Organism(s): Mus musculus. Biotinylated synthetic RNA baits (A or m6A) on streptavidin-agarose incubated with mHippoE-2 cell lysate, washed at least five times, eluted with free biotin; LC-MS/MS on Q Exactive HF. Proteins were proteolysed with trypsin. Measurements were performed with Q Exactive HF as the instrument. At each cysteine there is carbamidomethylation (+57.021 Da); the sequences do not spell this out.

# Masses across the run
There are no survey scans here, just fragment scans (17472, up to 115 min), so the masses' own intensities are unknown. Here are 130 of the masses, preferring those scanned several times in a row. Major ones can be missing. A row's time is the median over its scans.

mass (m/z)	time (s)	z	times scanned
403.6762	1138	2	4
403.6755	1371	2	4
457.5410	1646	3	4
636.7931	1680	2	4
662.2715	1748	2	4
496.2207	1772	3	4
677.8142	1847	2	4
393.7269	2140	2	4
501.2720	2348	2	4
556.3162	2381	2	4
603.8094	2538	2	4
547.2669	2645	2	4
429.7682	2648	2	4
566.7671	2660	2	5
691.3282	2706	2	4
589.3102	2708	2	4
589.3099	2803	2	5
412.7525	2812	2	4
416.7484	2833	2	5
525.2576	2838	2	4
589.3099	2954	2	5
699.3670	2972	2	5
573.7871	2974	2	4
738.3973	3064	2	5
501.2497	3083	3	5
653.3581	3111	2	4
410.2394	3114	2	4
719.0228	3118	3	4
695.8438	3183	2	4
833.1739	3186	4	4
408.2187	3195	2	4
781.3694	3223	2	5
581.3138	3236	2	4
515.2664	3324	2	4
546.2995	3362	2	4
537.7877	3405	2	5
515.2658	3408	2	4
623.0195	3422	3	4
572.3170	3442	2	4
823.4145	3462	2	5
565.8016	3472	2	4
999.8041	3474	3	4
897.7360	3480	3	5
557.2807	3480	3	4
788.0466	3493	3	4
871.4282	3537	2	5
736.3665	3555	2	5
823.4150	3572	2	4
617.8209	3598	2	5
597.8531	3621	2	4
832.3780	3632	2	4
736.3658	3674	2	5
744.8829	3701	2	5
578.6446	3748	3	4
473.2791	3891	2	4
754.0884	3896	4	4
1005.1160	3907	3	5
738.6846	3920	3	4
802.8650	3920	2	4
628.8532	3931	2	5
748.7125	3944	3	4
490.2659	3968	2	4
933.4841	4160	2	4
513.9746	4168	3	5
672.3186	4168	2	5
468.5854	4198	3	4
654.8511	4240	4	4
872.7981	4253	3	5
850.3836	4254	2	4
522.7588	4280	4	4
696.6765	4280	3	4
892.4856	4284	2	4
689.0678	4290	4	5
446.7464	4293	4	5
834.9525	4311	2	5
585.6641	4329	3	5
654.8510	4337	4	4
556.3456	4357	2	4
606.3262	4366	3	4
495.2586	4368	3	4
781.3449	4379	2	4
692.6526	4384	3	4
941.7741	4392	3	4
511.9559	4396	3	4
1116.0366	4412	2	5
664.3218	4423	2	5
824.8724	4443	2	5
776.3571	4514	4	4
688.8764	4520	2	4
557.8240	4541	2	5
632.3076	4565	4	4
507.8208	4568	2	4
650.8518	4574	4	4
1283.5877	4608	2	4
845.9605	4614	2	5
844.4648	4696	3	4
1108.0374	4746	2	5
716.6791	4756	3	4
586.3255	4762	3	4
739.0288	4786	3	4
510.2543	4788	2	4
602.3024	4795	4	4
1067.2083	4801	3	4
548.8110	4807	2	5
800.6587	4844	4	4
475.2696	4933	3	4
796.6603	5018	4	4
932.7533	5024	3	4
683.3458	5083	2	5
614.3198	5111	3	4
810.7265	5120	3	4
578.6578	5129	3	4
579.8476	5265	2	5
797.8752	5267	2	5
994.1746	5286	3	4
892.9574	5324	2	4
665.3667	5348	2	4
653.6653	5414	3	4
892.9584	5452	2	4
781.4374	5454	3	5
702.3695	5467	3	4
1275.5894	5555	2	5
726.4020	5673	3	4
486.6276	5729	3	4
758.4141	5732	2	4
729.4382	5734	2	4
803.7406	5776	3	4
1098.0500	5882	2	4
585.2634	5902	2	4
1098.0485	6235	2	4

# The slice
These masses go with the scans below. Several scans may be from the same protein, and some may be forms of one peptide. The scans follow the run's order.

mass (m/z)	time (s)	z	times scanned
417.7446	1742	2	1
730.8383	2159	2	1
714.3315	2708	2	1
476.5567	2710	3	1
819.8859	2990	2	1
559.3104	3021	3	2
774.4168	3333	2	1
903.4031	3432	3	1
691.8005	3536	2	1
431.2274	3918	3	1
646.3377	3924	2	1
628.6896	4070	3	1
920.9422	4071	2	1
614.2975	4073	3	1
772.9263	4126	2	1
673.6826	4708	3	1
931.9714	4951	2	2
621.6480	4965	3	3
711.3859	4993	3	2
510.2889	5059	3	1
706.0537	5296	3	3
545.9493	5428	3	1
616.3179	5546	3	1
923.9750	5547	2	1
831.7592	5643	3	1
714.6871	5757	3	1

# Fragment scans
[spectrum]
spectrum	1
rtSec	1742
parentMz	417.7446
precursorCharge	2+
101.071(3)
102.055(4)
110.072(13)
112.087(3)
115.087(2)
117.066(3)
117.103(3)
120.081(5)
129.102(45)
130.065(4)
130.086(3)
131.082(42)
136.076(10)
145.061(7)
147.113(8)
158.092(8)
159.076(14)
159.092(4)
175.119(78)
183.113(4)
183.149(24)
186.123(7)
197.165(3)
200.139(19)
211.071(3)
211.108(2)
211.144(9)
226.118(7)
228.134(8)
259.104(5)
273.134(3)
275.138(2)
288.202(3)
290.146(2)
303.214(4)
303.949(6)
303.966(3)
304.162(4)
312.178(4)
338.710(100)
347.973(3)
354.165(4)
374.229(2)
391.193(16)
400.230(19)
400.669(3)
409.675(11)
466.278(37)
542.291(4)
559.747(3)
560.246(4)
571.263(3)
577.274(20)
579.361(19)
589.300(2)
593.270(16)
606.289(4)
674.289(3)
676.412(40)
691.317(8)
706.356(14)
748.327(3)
Rank 1: SAPIYKR (confidence 0.99)
Source protein: Exosome complex exonuclease RRP44 (Dis3, Q9CSH3)
Peaks accounted for:
- 175.119: y1 +R
- 303.214: y2 +K
- 466.278: y3 +Y
- 579.361: y4 +I
- 676.412: y5 +P
- 338.710: y5++
- 374.229: y6++ +A
- 159.076: b2 +SA
- 158.092: y1-NH3
- 131.082: a2
- 228.134: a3
- 183.149: int PI-CO
- 211.144: int PI
- 112.087: Imm-R-NH3
- 136.076: Imm-Y
Looks chimeric with: SGNWSER, charge 2, m/z 418.19; its peaks: b2 145.061, b3 259.104, y2 304.162, y3 391.193, y4 577.274, y5 691.317

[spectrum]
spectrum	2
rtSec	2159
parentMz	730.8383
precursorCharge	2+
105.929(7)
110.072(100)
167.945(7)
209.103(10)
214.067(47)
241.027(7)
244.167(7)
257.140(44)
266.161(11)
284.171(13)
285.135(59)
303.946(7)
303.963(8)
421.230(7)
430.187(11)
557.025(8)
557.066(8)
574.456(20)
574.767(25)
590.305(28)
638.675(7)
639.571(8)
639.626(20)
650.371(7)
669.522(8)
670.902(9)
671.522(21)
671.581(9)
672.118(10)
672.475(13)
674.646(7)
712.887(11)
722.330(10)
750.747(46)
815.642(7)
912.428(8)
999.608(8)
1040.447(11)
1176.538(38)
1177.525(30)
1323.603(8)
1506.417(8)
Rank 1: HFYTFTNEHHK (confidence 0.99)
Source protein: Exosome complex exonuclease RRP44 (Dis3, Q9CSH3)
Peaks accounted for:
- 284.171: y2 +HK
- 421.230: y3 +H
- 912.428: y7
- 1176.538: y9 +YT
- 1323.603: y10 +F
- 285.135: b2 +HF
- 1040.447: b8
- 266.161: y2-H2O
- 430.187: b3-H2O
- 257.140: a2
- 722.330: parent-NH3++
- 110.072: Imm-H

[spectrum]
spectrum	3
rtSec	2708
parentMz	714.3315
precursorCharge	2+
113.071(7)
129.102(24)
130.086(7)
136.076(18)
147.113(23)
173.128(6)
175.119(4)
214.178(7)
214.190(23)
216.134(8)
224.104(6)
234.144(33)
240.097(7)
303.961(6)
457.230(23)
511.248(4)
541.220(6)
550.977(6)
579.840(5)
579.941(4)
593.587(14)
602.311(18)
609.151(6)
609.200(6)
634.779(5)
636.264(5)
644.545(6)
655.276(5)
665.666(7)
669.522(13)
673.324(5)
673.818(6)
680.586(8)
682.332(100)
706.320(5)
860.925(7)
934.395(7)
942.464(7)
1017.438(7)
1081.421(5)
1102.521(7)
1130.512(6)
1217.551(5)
Rank 1: NWRPYCGM[Oxidation]LSK (confidence 0.99)
Source protein: Exosome complex exonuclease RRP44 (Dis3, Q9CSH3)
Peaks accounted for:
- 147.113: y1 +K
- 234.144: y2 +S
- 457.230: b3 +NWR
- 934.395: b7
- 541.220: b8++ +M[Oxidation]
- 129.102: y1-H2O
- 130.086: y1-NH3
- 216.134: y2-H2O
- 1017.438: b8-CH4SO
- 1130.512: b9-CH4SO
- 1217.551: b10-CH4SO
- 682.332: parent-CH4SO++
- 136.076: Imm-Y

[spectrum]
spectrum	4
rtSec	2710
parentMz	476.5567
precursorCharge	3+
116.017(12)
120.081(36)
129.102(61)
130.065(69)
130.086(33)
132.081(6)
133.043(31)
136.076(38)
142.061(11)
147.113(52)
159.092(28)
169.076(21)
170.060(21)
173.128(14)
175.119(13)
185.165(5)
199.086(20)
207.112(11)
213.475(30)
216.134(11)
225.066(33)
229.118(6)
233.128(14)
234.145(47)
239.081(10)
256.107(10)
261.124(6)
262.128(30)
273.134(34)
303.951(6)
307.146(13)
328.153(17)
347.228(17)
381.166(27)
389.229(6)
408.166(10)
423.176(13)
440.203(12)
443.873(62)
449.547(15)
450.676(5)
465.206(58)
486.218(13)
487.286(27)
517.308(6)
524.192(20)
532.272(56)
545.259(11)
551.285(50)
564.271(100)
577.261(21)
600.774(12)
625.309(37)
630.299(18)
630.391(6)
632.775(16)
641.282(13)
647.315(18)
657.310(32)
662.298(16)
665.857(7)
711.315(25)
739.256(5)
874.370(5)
Rank 1: NWRPYCGM[Oxidation]LSK (confidence 0.99)
Source protein: Exosome complex exonuclease RRP44 (Dis3, Q9CSH3)
Peaks accounted for:
- 147.113: y1 +K
- 234.145: y2 +S
- 347.228: y3 +L
- 551.285: y5 +GM[Oxidation]
- 711.315: y6 +C
- 874.370: y7 +Y
- 486.218: y8++ +P
- 564.271: y9++ +R
- 657.310: y10++ +W
- 229.118: b3++ +NWR
- 641.282: b10++
- 129.102: y1-H2O
- 130.086: y1-NH3
- 216.134: y2-H2O
- 487.286: y5-CH4SO
- 647.315: y6-CH4SO
- 532.272: y9-CH4SO++
- 625.309: y10-CH4SO++
- 440.203: b3-NH3
- 273.134: a2
- 133.043: Imm-C(cam)
- 136.076: Imm-Y
- 159.092: Imm-W

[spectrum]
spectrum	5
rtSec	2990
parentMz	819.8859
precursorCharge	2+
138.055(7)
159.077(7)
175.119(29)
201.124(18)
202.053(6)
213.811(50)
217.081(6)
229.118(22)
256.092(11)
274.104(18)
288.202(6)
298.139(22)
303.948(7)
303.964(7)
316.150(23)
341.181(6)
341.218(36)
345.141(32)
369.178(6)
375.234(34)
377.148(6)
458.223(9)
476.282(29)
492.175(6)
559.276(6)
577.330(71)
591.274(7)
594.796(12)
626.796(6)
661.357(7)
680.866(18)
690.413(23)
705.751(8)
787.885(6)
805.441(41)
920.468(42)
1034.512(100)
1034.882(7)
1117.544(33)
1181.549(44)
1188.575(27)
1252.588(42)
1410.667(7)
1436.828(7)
Rank 1: IDSAAM[Oxidation]NDDITTSLR (confidence 0.99)
Source protein: Exosome complex exonuclease RRP44 (Dis3, Q9CSH3)
Peaks accounted for:
- 175.119: y1 +R
- 288.202: y2 +L
- 375.234: y3 +S
- 476.282: y4 +T
- 577.330: y5 +T
- 690.413: y6 +I
- 805.441: y7 +D
- 920.468: y8 +D
- 1034.512: y9 +N
- 1181.549: y10 +M[Oxidation]
- 591.274: y10++
- 1252.588: y11 +A
- 626.796: y11++
- 229.118: b2 +ID
- 316.150: b3 +S
- 458.223: b5 +AA
- 1117.544: y10-CH4SO
- 559.276: y10-CH4SO++
- 594.796: y11-CH4SO++
- 298.139: b3-H2O
- 369.178: b4-H2O
- 201.124: a2
- 787.885: parent-CH4SO++
- 159.077: int SA
- 256.092: int DSA-H2O
- 274.104: int DSA
- 345.141: int DSAA
- 377.148: int SAAM[Oxidation]

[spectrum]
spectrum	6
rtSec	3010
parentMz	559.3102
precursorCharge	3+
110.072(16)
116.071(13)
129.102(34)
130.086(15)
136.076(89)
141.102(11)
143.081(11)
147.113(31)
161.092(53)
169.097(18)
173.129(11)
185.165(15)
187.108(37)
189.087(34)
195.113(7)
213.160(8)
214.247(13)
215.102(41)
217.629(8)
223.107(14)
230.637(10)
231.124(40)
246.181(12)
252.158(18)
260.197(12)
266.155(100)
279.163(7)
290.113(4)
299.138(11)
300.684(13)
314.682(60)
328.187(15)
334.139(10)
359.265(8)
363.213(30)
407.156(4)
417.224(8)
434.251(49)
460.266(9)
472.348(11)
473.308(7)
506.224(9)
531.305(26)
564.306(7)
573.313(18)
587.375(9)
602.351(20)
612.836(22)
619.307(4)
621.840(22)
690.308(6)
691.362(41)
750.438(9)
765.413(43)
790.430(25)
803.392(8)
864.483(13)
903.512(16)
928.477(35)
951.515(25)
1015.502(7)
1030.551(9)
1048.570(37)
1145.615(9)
Rank 1: KHPAPPPSNYDILVK (confidence 0.98)
Source protein: Exosome complex exonuclease RRP44 (Dis3, Q9CSH3)
Peaks accounted for:
- 147.113: y1 +K
- 246.181: y2 +V
- 359.265: y3 +L
- 472.348: y4 +I
- 587.375: y5 +D
- 750.438: y6 +Y
- 864.483: y7 +N
- 951.515: y8 +S
- 1048.570: y9 +P
- 1145.615: y10 +P
- 573.313: y10++
- 621.840: y11++ +P
- 363.213: b3 +KHP
- 434.251: b4 +A
- 217.629: b4++
- 531.305: b5 +P
- 266.155: b5++
- 314.682: b6++ +P
- 765.413: b14++
- 129.102: y1-H2O
- 130.086: y1-NH3
- 1030.551: y9-H2O
- 564.306: y10-H2O++
- 612.836: y11-H2O++
- 417.224: b4-NH3
- 141.102: int PA-CO
- 169.097: int PA
- 185.165: int LV-CO
- 195.113: int PP
- 213.160: int LV
- 506.224: int NYDI
- 690.308: int PSNYDI
- 110.072: Imm-H
- 136.076: Imm-Y

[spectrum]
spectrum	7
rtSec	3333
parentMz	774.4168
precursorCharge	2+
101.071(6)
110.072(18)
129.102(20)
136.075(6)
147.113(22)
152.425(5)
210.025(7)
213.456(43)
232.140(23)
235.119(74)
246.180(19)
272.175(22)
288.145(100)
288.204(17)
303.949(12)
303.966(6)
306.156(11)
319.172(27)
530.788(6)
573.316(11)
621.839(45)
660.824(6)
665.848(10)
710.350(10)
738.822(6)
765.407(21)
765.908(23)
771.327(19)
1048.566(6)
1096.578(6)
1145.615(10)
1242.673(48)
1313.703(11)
Relative to scan 6, this peptide measures about 128.09 Da lighter. The peaks in common include that scan's y1, y2, y9, y10, y10++ and y11++. Shifted by that mass: that scan's b3 to 235.119 (b2 here), b4 to 306.156 (b3 here).
Rank 1: HPAPPPSNYDILVK (confidence 0.90)
Source protein: Exosome complex exonuclease RRP44 (Dis3, Q9CSH3)
Peaks accounted for:
- 147.113: y1 +K
- 246.180: y2 +V
- 1048.566: y9
- 1145.615: y10 +P
- 573.316: y10++
- 1242.673: y11 +P
- 621.839: y11++
- 1313.703: y12 +A
- 235.119: b2 +HP
- 306.156: b3 +A
- 129.102: y1-H2O
- 288.145: b3-H2O
- 765.407: parent-H2O++
- 110.072: Imm-H
- 136.075: Imm-Y
- 765.908: parent-H2O++ M+1

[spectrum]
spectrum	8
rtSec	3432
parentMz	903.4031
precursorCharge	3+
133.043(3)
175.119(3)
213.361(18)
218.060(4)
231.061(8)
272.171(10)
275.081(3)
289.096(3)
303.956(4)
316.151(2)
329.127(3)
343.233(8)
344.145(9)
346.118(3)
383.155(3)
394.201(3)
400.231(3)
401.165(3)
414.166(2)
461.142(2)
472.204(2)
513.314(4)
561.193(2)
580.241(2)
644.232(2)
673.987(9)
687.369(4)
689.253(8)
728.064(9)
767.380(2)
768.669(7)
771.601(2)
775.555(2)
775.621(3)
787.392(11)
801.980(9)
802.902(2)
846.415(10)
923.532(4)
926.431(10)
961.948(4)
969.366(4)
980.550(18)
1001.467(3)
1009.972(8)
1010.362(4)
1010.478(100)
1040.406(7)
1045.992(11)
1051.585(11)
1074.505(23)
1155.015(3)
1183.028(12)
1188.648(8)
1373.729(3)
Rank 1: DDIGCGAPACSACGGAHAGPALELQPR (confidence 0.99)
Source protein: Exosome complex exonuclease RRP44 (Dis3, Q9CSH3)
Peaks accounted for:
- 175.119: y1 +R
- 272.171: y2 +P
- 400.231: y3 +Q
- 513.314: y4 +L
- 923.532: y8
- 980.550: y9 +G
- 1051.585: y10 +A
- 1188.648: y11 +H
- 1373.729: y14 +GGA
- 687.369: y14++
- 767.380: y15++ +C
- 802.902: y16++ +A
- 846.415: y17++ +S
- 926.431: y18++ +C
- 961.948: y19++ +A
- 1010.478: y20++ +P
- 1045.992: y21++ +A
- 1074.505: y22++ +G
- 1183.028: y24++ +GC
- 231.061: b2 +DD
- 344.145: b3 +I
- 401.165: b4 +G
- 561.193: b5 +C
- 689.253: b7 +GA
- 1001.467: y20-H2O++
- 383.155: b4-H2O
- 316.151: a3
- 218.060: int GC
- 275.081: int GCG
- 289.096: int CGA
- 329.127: int PAC
- 346.118: int GCGA
- 133.043: Imm-C(cam)

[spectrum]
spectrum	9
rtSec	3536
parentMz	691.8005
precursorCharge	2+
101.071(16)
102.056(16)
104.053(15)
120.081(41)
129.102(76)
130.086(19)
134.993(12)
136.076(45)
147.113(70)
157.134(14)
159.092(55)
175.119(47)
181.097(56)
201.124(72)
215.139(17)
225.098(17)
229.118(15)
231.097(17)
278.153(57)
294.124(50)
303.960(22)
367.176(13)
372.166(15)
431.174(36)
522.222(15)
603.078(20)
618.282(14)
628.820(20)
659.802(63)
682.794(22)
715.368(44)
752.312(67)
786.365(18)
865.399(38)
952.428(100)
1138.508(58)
Rank 1: M[Oxidation]PWSITEEDMK (confidence 0.99)
Source protein: Exosome complex exonuclease RRP44 (Dis3, Q9CSH3)
Peaks accounted for:
- 147.113: y1 +K
- 278.153: y2 +M
- 522.222: y4 +ED
- 752.312: y6 +TE
- 865.399: y7 +I
- 952.428: y8 +S
- 1138.508: y9 +W
- 618.282: y10++ +P
- 431.174: b3 +M[Oxidation]PW
- 129.102: y1-H2O
- 130.086: y1-NH3
- 181.097: b2-CH4SO
- 367.176: b3-CH4SO
- 659.802: parent-CH4SO++
- 682.794: parent-H2O++
- 201.124: int SI
- 215.139: int IT
- 231.097: int TE
- 102.056: Imm-E
- 104.053: Imm-M
- 159.092: Imm-W

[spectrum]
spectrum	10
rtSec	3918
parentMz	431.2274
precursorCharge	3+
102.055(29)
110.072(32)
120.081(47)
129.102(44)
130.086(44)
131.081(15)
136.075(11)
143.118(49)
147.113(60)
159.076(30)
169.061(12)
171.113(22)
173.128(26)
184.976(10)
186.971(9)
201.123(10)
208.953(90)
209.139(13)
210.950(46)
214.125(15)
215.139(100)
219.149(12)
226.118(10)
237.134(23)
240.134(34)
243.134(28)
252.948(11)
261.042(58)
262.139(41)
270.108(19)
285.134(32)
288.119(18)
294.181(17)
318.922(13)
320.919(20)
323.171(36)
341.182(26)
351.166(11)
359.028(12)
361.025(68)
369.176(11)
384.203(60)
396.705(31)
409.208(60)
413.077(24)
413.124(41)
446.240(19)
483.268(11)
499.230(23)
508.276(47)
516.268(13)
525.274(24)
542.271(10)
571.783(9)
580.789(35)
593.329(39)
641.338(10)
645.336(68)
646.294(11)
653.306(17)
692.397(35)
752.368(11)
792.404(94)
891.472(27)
Rank 1: IEGTVFHVFDK (confidence 0.99)
Source protein: Exosome complex exonuclease RRP44 (Dis3, Q9CSH3)
Peaks accounted for:
- 147.113: y1 +K
- 262.139: y2 +D
- 409.208: y3 +F
- 508.276: y4 +V
- 645.336: y5 +H
- 323.171: y5++
- 792.404: y6 +F
- 396.705: y6++
- 891.472: y7 +V
- 446.240: y7++
- 525.274: y9++ +GT
- 243.134: b2 +IE
- 129.102: y1-H2O
- 130.086: y1-NH3
- 516.268: y9-H2O++
- 580.789: y10-H2O++
- 215.139: a2
- 131.081: int GT-CO
- 159.076: int GT
- 173.128: int TV-CO
- 201.123: int TV
- 209.139: int HV-CO
- 237.134: int HV
- 270.108: int EGT-H2O
- 285.134: int FH
- 288.119: int EGT
- 384.203: int VFH
- 483.268: int VFHV
- 499.230: int HVFD
- 102.055: Imm-E
- 110.072: Imm-H
- 120.081: Imm-F

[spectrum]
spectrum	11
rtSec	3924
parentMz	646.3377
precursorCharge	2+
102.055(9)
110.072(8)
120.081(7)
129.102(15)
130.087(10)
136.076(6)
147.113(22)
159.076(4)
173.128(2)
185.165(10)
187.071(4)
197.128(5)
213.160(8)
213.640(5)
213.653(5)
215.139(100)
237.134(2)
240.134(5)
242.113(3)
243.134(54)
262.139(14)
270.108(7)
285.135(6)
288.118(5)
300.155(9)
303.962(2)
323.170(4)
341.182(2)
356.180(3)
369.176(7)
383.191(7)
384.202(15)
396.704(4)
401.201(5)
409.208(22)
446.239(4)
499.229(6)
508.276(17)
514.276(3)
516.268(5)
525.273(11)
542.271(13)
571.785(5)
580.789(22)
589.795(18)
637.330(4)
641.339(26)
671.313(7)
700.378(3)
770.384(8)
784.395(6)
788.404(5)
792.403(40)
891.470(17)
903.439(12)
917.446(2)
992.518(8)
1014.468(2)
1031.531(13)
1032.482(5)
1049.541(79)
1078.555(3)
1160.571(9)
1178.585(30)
The same neutral mass as scan 10, at another charge and at about the same time. Recurring here: scan 10's y3, y4, y5++, y6, y6++, y7, y7++ and y9++.
Rank 1: IEGTVFHVFDK (confidence 0.99)
Source protein: Exosome complex exonuclease RRP44 (Dis3, Q9CSH3)
Peaks accounted for:
- 147.113: y1 +K
- 262.139: y2 +D
- 409.208: y3 +F
- 508.276: y4 +V
- 323.170: y5++ +H
- 792.403: y6 +F
- 396.704: y6++
- 891.470: y7 +V
- 446.239: y7++
- 992.518: y8 +T
- 1049.541: y9 +G
- 525.273: y9++
- 1178.585: y10 +E
- 589.795: y10++
- 243.134: b2 +IE
- 300.155: b3 +G
- 401.201: b4 +T
- 784.395: b7 +VFH
- 129.102: y1-H2O
- 130.087: y1-NH3
- 1031.531: y9-H2O
- 516.268: y9-H2O++
- 1160.571: y10-H2O
- 580.789: y10-H2O++
- 383.191: b4-H2O
- 215.139: a2
- 637.330: parent-H2O++
- 159.076: int GT
- 187.071: int EG
- 237.134: int HV
- 270.108: int EGT-H2O
- 285.135: int FH
- 288.118: int EGT
- 384.202: int VFH
- 499.229: int HVFD
- 102.055: Imm-E
- 110.072: Imm-H
- 120.081: Imm-F

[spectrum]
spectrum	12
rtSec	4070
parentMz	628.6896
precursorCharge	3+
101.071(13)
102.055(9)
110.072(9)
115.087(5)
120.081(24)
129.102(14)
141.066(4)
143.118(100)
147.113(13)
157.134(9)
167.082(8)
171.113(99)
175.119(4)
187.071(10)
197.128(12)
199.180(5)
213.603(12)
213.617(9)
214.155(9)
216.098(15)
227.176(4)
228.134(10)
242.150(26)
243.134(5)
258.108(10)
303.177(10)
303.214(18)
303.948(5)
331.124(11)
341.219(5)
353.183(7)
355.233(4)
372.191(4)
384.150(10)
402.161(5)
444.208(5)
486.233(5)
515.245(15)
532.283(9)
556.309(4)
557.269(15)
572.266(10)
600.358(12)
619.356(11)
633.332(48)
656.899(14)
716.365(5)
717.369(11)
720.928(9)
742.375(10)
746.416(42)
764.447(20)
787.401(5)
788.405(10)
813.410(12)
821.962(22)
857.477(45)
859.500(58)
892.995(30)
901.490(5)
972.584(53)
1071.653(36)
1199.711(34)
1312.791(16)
Rank 1: VAADSQLQVILITNDRK (confidence 0.99)
Source protein: Exosome complex exonuclease RRP44 (Dis3, Q9CSH3)
Peaks accounted for:
- 147.113: y1 +K
- 303.214: y2 +R
- 532.283: y4 +ND
- 633.332: y5 +T
- 746.416: y6 +I
- 859.500: y7 +L
- 972.584: y8 +I
- 1071.653: y9 +V
- 1199.711: y10 +Q
- 600.358: y10++
- 1312.791: y11 +L
- 656.899: y11++
- 720.928: y12++ +Q
- 764.447: y13++ +S
- 821.962: y14++ +D
- 857.477: y15++ +A
- 892.995: y16++ +A
- 171.113: b2 +VA
- 242.150: b3 +A
- 444.208: b5 +DS
- 572.266: b6 +Q
- 813.410: b8 +LQ
- 129.102: y1-H2O
- 143.118: a2
- 214.155: a3
- 187.071: int AD
- 199.180: int IL-CO
- 216.098: int SQ
- 227.176: int IL
- 228.134: int QV
- 258.108: int AAD
- 331.124: int DSQ
- 341.219: int LQV
- 402.161: int ADSQ
- 101.071: Imm-Q

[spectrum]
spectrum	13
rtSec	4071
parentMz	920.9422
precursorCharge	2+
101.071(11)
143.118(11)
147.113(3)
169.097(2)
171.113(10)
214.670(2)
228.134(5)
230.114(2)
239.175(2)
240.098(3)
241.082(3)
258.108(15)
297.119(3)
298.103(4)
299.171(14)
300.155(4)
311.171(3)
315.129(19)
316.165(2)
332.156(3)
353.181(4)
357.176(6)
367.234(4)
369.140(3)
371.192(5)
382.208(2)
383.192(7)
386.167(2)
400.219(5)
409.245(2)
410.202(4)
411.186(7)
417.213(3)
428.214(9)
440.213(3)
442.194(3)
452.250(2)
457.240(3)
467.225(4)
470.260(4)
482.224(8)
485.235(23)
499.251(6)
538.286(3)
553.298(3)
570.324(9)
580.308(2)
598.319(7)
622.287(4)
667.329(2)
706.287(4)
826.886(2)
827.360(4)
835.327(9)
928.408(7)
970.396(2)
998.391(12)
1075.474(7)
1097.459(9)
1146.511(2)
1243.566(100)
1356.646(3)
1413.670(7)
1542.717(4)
Rank 1: AVQEGIPAFTCEEYVK (confidence 0.99)
Source protein: Exosome complex exonuclease RRP44 (Dis3, Q9CSH3)
Peaks accounted for:
- 147.113: y1 +K
- 409.245: y3 +YV
- 538.286: y4 +E
- 667.329: y5 +E
- 827.360: y6 +C
- 928.408: y7 +T
- 1075.474: y8 +F
- 1146.511: y9 +A
- 1243.566: y10 +P
- 622.287: y10++
- 1356.646: y11 +I
- 1413.670: y12 +G
- 1542.717: y13 +E
- 171.113: b2 +AV
- 299.171: b3 +Q
- 428.214: b4 +E
- 485.235: b5 +G
- 598.319: b6 +I
- 826.886: y14-H2O++
- 410.202: b4-H2O
- 411.186: b4-NH3
- 467.225: b5-H2O
- 580.308: b6-H2O
- 143.118: a2
- 400.219: a4
- 457.240: a5
- 570.324: a6
- 169.097: int PA
- 228.134: int VQ
- 230.114: int QE-CO
- 240.098: int QE-H2O
- 258.108: int QE
- 297.119: int QEG-H2O
- 300.155: int EGI
- 315.129: int QEG
- 316.165: int PAF
- 357.176: int VQE
- 417.213: int PAFT
- 706.287: int PAFTCE
- 101.071: Imm-Q

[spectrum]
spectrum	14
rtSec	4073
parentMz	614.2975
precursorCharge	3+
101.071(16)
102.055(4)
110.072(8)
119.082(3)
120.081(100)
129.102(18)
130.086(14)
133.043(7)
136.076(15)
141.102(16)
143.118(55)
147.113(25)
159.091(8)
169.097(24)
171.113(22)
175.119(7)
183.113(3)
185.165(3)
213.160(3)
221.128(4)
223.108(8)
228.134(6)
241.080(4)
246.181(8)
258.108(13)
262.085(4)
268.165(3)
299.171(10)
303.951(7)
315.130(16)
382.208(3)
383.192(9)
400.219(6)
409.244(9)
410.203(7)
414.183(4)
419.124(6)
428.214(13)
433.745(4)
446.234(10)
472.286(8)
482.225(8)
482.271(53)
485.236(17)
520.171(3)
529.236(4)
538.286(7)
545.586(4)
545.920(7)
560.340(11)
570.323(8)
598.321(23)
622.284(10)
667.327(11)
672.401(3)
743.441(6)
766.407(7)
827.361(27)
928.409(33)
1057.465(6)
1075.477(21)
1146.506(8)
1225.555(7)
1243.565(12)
The same neutral mass as scan 13, at another charge and at about the same time. Recurring here: that scan's y4, y5, y6, y7, y8, y9, y10 and y10++.
Rank 1: AVQEGIPAFTCEEYVK (confidence 0.99)
Source protein: Exosome complex exonuclease RRP44 (Dis3, Q9CSH3)
Peaks accounted for:
- 147.113: y1 +K
- 246.181: y2 +V
- 409.244: y3 +Y
- 538.286: y4 +E
- 667.327: y5 +E
- 827.361: y6 +C
- 414.183: y6++
- 928.409: y7 +T
- 1075.477: y8 +F
- 1146.506: y9 +A
- 1243.565: y10 +P
- 622.284: y10++
- 171.113: b2 +AV
- 299.171: b3 +Q
- 428.214: b4 +E
- 485.236: b5 +G
- 598.321: b6 +I
- 766.407: b8 +PA
- 129.102: y1-H2O
- 130.086: y1-NH3
- 1057.465: y8-H2O
- 529.236: y8-H2O++
- 1225.555: y10-H2O
- 410.203: b4-H2O
- 143.118: a2
- 400.219: a4
- 570.323: a6
- 141.102: int PA-CO
- 169.097: int PA
- 228.134: int VQ
- 258.108: int QE
- 262.085: int TC
- 268.165: int GIP
- 315.130: int QEG
- 419.124: int CEE
- 520.171: int TCEE
- 101.071: Imm-Q
- 102.055: Imm-E
- 120.081: Imm-F
- 133.043: Imm-C(cam)
- 136.076: Imm-Y

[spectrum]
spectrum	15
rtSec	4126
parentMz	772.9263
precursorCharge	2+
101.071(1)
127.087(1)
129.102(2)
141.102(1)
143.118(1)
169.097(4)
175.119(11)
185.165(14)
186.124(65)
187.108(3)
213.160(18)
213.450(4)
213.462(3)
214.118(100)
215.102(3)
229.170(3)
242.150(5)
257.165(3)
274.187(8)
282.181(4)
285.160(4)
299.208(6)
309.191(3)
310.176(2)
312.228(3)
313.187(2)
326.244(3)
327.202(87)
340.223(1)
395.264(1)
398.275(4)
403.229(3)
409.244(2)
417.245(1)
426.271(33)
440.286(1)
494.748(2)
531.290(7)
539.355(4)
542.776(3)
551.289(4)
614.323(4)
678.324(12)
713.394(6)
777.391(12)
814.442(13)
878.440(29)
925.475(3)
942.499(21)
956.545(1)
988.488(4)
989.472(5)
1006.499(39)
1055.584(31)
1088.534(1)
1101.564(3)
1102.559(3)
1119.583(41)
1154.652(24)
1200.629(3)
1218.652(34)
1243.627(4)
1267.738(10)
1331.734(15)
Rank 1: NVIVLQTVM[Oxidation]QEVR (confidence 0.99)
Source protein: Exosome complex exonuclease RRP44 (Dis3, Q9CSH3)
Peaks accounted for:
- 175.119: y1 +R
- 274.187: y2 +V
- 403.229: y3 +E
- 531.290: y4 +Q
- 678.324: y5 +M[Oxidation]
- 777.391: y6 +V
- 878.440: y7 +T
- 1006.499: y8 +Q
- 1119.583: y9 +L
- 1218.652: y10 +V
- 1331.734: y11 +I
- 214.118: b2 +NV
- 327.202: b3 +I
- 426.271: b4 +V
- 539.355: b5 +L
- 614.323: y5-CH4SO
- 713.394: y6-CH4SO
- 814.442: y7-CH4SO
- 942.499: y8-CH4SO
- 988.488: y8-H2O
- 989.472: y8-NH3
- 494.748: y8-H2O++
- 1055.584: y9-CH4SO
- 1101.564: y9-H2O
- 1102.559: y9-NH3
- 551.289: y9-H2O++
- 1154.652: y10-CH4SO
- 1200.629: y10-H2O
- 1267.738: y11-CH4SO
- 309.191: b3-H2O
- 310.176: b3-NH3
- 409.244: b4-NH3
- 186.124: a2
- 299.208: a3
- 398.275: a4
- 185.165: int VI-CO
- 213.160: int VI
- 242.150: int LQ
- 312.228: int VIV
- 326.244: int IVL
- 101.071: Imm-Q

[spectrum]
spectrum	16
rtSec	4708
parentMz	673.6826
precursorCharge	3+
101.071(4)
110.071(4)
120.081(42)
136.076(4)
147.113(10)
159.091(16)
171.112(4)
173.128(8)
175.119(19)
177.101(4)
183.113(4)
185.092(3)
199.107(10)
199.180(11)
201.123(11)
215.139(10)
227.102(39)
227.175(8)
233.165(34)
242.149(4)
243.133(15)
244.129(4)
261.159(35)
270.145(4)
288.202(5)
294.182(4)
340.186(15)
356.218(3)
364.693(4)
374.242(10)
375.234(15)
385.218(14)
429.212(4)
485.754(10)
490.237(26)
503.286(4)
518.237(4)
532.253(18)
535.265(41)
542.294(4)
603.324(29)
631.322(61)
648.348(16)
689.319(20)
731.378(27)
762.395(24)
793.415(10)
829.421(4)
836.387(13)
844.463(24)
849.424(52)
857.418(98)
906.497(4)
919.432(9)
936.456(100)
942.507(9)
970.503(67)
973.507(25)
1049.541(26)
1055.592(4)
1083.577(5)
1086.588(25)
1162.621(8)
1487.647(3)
Rank 1: RIDM[Oxidation]VPELLSSNLCSLR (confidence 0.99)
Source protein: Exosome complex exonuclease RRP44 (Dis3, Q9CSH3)
Peaks accounted for:
- 175.119: y1 +R
- 288.202: y2 +L
- 375.234: y3 +S
- 535.265: y4 +C
- 648.348: y5 +L
- 762.395: y6 +N
- 849.424: y7 +S
- 936.456: y8 +S
- 1049.541: y9 +L
- 1162.621: y10 +L
- 385.218: b3 +RID
- 532.253: b4 +M[Oxidation]
- 631.322: b5 +V
- 364.693: b6++ +P
- 857.418: b7 +E
- 429.212: b7++
- 970.503: b8 +L
- 485.754: b8++
- 1083.577: b9 +L
- 542.294: b9++
- 518.237: y4-NH3
- 919.432: y8-NH3
- 793.415: b7-CH4SO
- 906.497: b8-CH4SO
- 603.324: a5
- 829.421: a7
- 942.507: a8
- 1055.592: a9
- 173.128: int LS-CO
- 183.113: int LS-H2O
- 199.107: int PE-CO
- 199.180: int LL-CO
- 201.123: int LS
- 215.139: int EL-CO
- 227.102: int PE
- 227.175: int LL
- 243.133: int EL
- 340.186: int PEL
- 356.218: int ELL

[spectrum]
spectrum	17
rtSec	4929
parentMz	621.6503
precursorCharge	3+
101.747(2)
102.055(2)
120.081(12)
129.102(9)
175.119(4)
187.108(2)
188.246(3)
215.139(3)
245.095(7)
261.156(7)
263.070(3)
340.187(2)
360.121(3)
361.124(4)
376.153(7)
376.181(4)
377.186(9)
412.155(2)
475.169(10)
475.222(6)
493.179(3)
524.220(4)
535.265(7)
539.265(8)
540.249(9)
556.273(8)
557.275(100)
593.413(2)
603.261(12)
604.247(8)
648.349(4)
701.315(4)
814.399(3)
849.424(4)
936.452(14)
Against scan 16, this peptide measures about 156.10 Da lighter. The peaks in common include that scan's y1, y4, y5, y7 and y8. Moved by the same mass: that scan's b4 to 376.153 (b3 here), b5 to 475.222 (b4 here), b7 to 701.315 (b6 here), b8 to 814.399 (b7 here).
Rank 1: IDM[Oxidation]VPELLSSNLCSLR (confidence 0.99)
Source protein: Exosome complex exonuclease RRP44 (Dis3, Q9CSH3)
Peaks accounted for:
- 175.119: y1 +R
- 535.265: y4 +CSL
- 648.349: y5 +L
- 849.424: y7 +SN
- 936.452: y8 +S
- 376.153: b3 +IDM[Oxidation]
- 475.222: b4 +V
- 701.315: b6 +PE
- 814.399: b7 +L
- 102.055: Imm-E

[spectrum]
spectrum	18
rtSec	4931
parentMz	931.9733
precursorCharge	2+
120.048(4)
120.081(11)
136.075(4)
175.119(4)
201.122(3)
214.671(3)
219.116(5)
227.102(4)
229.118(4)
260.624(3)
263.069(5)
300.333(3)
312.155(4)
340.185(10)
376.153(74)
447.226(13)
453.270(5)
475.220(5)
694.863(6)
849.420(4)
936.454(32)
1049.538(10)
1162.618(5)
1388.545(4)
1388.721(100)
Same neutral mass as scan 17, at another charge and at about the same time. The peaks in common include scan 17's b3, b4, y1, y7 and y8.
Rank 1: IDM[Oxidation]VPELLSSNLCSLR (confidence 0.99)
Source protein: Exosome complex exonuclease RRP44 (Dis3, Q9CSH3)
Peaks accounted for:
- 175.119: y1 +R
- 849.420: y7
- 936.454: y8 +S
- 1049.538: y9 +L
- 1162.618: y10 +L
- 1388.721: y12 +PE
- 694.863: y12++
- 229.118: b2 +ID
- 376.153: b3 +M[Oxidation]
- 475.220: b4 +V
- 312.155: b3-CH4SO
- 201.122: a2
- 447.226: a4
- 227.102: int PE
- 263.069: int DM[Oxidation]
- 340.185: int PEL
- 453.270: int PELL

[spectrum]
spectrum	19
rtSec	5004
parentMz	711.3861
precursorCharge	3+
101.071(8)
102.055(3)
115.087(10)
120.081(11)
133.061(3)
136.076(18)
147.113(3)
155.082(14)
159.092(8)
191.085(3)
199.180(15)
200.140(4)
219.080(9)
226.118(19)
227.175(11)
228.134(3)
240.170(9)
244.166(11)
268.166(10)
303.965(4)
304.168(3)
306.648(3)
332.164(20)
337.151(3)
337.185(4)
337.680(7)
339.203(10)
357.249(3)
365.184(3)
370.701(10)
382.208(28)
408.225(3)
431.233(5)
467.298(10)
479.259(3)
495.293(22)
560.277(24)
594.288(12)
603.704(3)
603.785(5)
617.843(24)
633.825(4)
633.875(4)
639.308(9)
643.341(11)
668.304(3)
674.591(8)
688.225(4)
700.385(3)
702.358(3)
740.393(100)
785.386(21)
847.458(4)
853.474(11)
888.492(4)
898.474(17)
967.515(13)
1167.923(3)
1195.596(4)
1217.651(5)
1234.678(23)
Rank 1: M[Oxidation]ALVEPQIPGINIPPNVADK (confidence 0.99)
Source protein: Exosome complex exonuclease RRP44 (Dis3, Q9CSH3)
Peaks accounted for:
- 147.113: y1 +K
- 643.341: y6
- 740.393: y7 +P
- 370.701: y7++
- 853.474: y8 +I
- 967.515: y9 +N
- 1234.678: y12 +PGI
- 617.843: y12++
- 219.080: b2 +M[Oxidation]A
- 332.164: b3 +L
- 431.233: b4 +V
- 560.277: b5 +E
- 785.386: b7 +PQ
- 898.474: b8 +I
- 1217.651: y12-NH3
- 155.082: b2-CH4SO
- 268.166: b3-CH4SO
- 191.085: a2
- 304.168: a3
- 200.140: int IN-CO
- 226.118: int PQ
- 228.134: int IN
- 339.203: int PQI
- 382.208: int PGIN
- 408.225: int PPNV
- 479.259: int PPNVA
- 495.293: int PGINI
- 594.288: int PPNVAD
- 101.071: Imm-Q
- 102.055: Imm-E

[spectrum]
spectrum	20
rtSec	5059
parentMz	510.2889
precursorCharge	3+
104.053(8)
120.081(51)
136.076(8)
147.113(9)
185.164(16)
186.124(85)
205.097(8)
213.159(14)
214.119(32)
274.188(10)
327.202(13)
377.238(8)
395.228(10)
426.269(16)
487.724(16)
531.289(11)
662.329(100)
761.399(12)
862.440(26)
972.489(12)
Against scan 15, this peptide measures about 15.99 Da lighter. Recurring here: scan 15's b2, b3, b4, y2 and y4. Shifted by that mass: scan 15's y5 to 662.329, y6 to 761.399, y7 to 862.440.
Rank 1: NVIVLQTVMQEVR (confidence 0.99)
Source protein: Exosome complex exonuclease RRP44 (Dis3, Q9CSH3)
Peaks accounted for:
- 274.188: y2 +VR
- 531.289: y4 +QE
- 662.329: y5 +M
- 761.399: y6 +V
- 862.440: y7 +T
- 214.119: b2 +NV
- 327.202: b3 +I
- 426.269: b4 +V
- 972.489: y8-H2O
- 186.124: a2
- 185.164: int VI-CO
- 213.159: int VI
- 104.053: Imm-M

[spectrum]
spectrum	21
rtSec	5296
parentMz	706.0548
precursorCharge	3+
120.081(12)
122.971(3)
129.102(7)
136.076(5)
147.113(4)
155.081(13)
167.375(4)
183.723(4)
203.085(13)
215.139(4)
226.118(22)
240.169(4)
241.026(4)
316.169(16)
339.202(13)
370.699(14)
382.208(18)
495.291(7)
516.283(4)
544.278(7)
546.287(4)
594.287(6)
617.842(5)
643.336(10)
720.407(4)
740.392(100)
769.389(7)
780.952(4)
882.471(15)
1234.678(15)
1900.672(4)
Against scan 19, this peptide measures about 15.99 Da lighter. The peaks in common include that scan's y1, y6, y7, y7++, y12 and y12++. Moved by the same mass: that scan's b2 to 203.085, b3 to 316.169, b5 to 544.278, b7 to 769.389, b8 to 882.471.
Rank 1: MALVEPQIPGINIPPNVADK (confidence 0.90)
Source protein: Exosome complex exonuclease RRP44 (Dis3, Q9CSH3)
Peaks accounted for:
- 147.113: y1 +K
- 546.287: y5
- 643.336: y6 +P
- 740.392: y7 +P
- 370.699: y7++
- 1234.678: y12
- 617.842: y12++
- 203.085: b2 +MA
- 316.169: b3 +L
- 544.278: b5 +VE
- 769.389: b7 +PQ
- 882.471: b8 +I
- 129.102: y1-H2O
- 516.283: a5
- 155.081: int PG
- 226.118: int PQ
- 339.202: int PQI
- 382.208: int PGIN
- 495.291: int PGINI
- 594.287: int PPNVAD

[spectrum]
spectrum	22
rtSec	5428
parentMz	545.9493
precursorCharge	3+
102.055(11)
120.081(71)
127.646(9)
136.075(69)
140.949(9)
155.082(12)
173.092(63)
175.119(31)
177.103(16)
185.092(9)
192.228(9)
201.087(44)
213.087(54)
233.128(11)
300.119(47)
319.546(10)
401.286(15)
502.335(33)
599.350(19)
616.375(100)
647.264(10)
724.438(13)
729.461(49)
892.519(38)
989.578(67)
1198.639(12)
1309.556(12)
Rank 1: AESPDFPYLNTLLR (confidence 0.99)
Source protein: Exosome complex exonuclease RRP44 (Dis3, Q9CSH3)
Peaks accounted for:
- 175.119: y1 +R
- 401.286: y3 +LL
- 502.335: y4 +T
- 616.375: y5 +N
- 729.461: y6 +L
- 892.519: y7 +Y
- 989.578: y8 +P
- 201.087: b2 +AE
- 647.264: b6
- 599.350: y5-NH3
- 173.092: a2
- 185.092: int SP
- 213.087: int PD
- 300.119: int SPD
- 102.055: Imm-E
- 120.081: Imm-F
- 136.075: Imm-Y

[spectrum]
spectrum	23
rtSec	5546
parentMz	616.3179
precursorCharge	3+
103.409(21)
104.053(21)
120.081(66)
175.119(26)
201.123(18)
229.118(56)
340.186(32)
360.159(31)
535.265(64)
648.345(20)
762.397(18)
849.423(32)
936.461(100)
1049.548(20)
Against scan 17, the neutral mass is about 16.00 Da lighter. Shared peaks include that scan's y1, y4, y5, y7 and y8. Moved by the same mass: that scan's b3 to 360.159.
Rank 1: IDMVPELLSSNLCSLR (confidence 0.99)
Source protein: Exosome complex exonuclease RRP44 (Dis3, Q9CSH3)
Peaks accounted for:
- 175.119: y1 +R
- 535.265: y4 +CSL
- 648.345: y5 +L
- 762.397: y6 +N
- 849.423: y7 +S
- 936.461: y8 +S
- 1049.548: y9 +L
- 229.118: b2 +ID
- 360.159: b3 +M
- 201.123: a2
- 340.186: int PEL
- 104.053: Imm-M

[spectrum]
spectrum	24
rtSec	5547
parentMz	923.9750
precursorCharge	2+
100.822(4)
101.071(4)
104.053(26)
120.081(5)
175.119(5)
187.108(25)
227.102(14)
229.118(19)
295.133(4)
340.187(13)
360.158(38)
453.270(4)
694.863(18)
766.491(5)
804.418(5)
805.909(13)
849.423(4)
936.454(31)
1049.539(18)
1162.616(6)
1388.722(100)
The same neutral mass as scan 23, at another charge and at about the same time. Shared peaks include scan 23's b2, b3, y1, y7, y8 and y9.
Rank 1: IDMVPELLSSNLCSLR (confidence 0.99)
Source protein: Exosome complex exonuclease RRP44 (Dis3, Q9CSH3)
Peaks accounted for:
- 175.119: y1 +R
- 849.423: y7
- 936.454: y8 +S
- 1049.539: y9 +L
- 1162.616: y10 +L
- 1388.722: y12 +PE
- 694.863: y12++
- 229.118: b2 +ID
- 360.158: b3 +M
- 227.102: int PE
- 340.187: int PEL
- 453.270: int PELL
- 104.053: Imm-M

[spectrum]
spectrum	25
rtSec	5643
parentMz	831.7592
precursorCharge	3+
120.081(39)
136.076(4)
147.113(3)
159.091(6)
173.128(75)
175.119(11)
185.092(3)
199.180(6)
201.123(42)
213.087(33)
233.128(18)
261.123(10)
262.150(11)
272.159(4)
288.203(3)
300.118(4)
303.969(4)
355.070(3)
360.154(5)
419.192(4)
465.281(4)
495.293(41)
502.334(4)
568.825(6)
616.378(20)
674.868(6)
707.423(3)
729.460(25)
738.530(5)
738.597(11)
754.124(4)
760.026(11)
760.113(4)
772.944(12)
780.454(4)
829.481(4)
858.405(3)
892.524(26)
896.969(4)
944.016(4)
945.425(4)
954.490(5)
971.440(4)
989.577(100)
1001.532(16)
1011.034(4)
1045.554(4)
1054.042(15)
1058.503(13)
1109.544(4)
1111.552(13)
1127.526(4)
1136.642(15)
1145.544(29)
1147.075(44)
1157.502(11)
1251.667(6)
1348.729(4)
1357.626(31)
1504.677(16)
Relative to scan 22, the neutral mass is about 857.43 Da heavier. Recurring here: that scan's y1, y4, y5, y6, y7 and y8. Shifted by that mass: scan 22's b2 to 1058.503 (b10 here), b6 to 1504.677 (b14 here).
Rank 1: SLADSLDRAESPDFPYLNTLLR (confidence 0.99)
Source protein: Exosome complex exonuclease RRP44 (Dis3, Q9CSH3)
Peaks accounted for:
- 175.119: y1 +R
- 288.203: y2 +L
- 502.334: y4 +TL
- 616.378: y5 +N
- 729.460: y6 +L
- 892.524: y7 +Y
- 989.577: y8 +P
- 495.293: y8++
- 1136.642: y9 +F
- 568.825: y9++
- 1251.667: y10 +D
- 1348.729: y11 +P
- 674.868: y11++
- 1054.042: y18++
- 1111.552: y19++ +D
- 1147.075: y20++ +A
- 201.123: b2 +SL
- 272.159: b3 +A
- 1058.503: b10
- 1145.544: b11 +S
- 1357.626: b13 +PD
- 1504.677: b14 +F
- 1001.532: y17-H2O++
- 1127.526: b11-H2O
- 173.128: a2
- 185.092: int SP
- 213.087: int PD
- 233.128: int PY-CO
- 261.123: int PY
- 300.118: int SPD
- 360.154: int PDF
- 120.081: Imm-F
- 136.076: Imm-Y

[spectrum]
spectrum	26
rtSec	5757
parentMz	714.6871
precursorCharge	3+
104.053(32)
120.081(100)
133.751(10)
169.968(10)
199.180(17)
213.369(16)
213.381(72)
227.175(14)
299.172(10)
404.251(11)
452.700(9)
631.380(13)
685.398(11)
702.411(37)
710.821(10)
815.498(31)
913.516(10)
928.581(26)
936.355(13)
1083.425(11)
Rank 1: ETNSM[Oxidation]VEEFMLLANISVAK (confidence 0.80) / ETNSMVEEFM[Oxidation]LLANISVAK (confidence 0.10)
Same sequence; the site is what is uncertain.
Source protein: Exosome complex exonuclease RRP44 (Dis3, Q9CSH3)
Fragments explained for the first candidate:
- 404.251: y4
- 631.380: y6 +NI
- 702.411: y7 +A
- 815.498: y8 +L
- 928.581: y9 +L
- 936.355: b8
- 1083.425: b9 +F
- 685.398: y7-NH3
- 199.180: int LL-CO
- 227.175: int LL
- 299.172: int LAN
- 104.053: Imm-M
- 120.081: Imm-F

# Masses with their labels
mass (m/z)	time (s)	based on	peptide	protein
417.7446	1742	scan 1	SAPIYKR	Dis3
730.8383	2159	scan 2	HFYTFTNEHHK	Dis3
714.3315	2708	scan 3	NWRPYCGM[Oxidation]LSK	Dis3
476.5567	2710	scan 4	NWRPYCGM[Oxidation]LSK	Dis3
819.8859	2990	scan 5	IDSAAM[Oxidation]NDDITTSLR	Dis3
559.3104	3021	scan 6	KHPAPPPSNYDILVK	Dis3
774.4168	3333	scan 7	HPAPPPSNYDILVK	Dis3
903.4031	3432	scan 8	DDIGCGAPACSACGGAHAGPALELQPR	Dis3
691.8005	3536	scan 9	M[Oxidation]PWSITEEDMK	Dis3
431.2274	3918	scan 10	IEGTVFHVFDK	Dis3
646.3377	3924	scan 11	IEGTVFHVFDK	Dis3
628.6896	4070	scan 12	VAADSQLQVILITNDRK	Dis3
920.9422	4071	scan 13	AVQEGIPAFTCEEYVK	Dis3
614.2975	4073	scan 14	AVQEGIPAFTCEEYVK	Dis3
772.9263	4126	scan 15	NVIVLQTVM[Oxidation]QEVR	Dis3
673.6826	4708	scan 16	RIDM[Oxidation]VPELLSSNLCSLR	Dis3
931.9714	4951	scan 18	IDM[Oxidation]VPELLSSNLCSLR	Dis3
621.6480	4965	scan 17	IDM[Oxidation]VPELLSSNLCSLR	Dis3
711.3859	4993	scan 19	M[Oxidation]ALVEPQIPGINIPPNVADK	Dis3
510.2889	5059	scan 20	NVIVLQTVMQEVR	Dis3
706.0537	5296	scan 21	MALVEPQIPGINIPPNVADK	Dis3
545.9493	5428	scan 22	AESPDFPYLNTLLR	Dis3
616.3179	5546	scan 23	IDMVPELLSSNLCSLR	Dis3
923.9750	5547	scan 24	IDMVPELLSSNLCSLR	Dis3
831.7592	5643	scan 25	SLADSLDRAESPDFPYLNTLLR	Dis3
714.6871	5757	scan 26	ETNSM[Oxidation]VEEFMLLANISVAK (site uncertain)	Dis3

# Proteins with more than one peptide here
- Scans 1, 2, 3, 4, 5, 6, 7, 8, 9, 10, 11, 12, 13, 14, 15, 16, 17, 18, 19, 20, 21, 22, 23, 24, 25 and 26: 18 peptides of Exosome complex exonuclease RRP44 (Dis3, Q9CSH3). These scans cover residues 27-53, 87-99, 102-108, 119-129, 163-179, 184-199, 352-362, 455-465, 536-552, 597-611, 658-676, 690-704, 720-741, 896-906 and 925-944 of its 958 residues.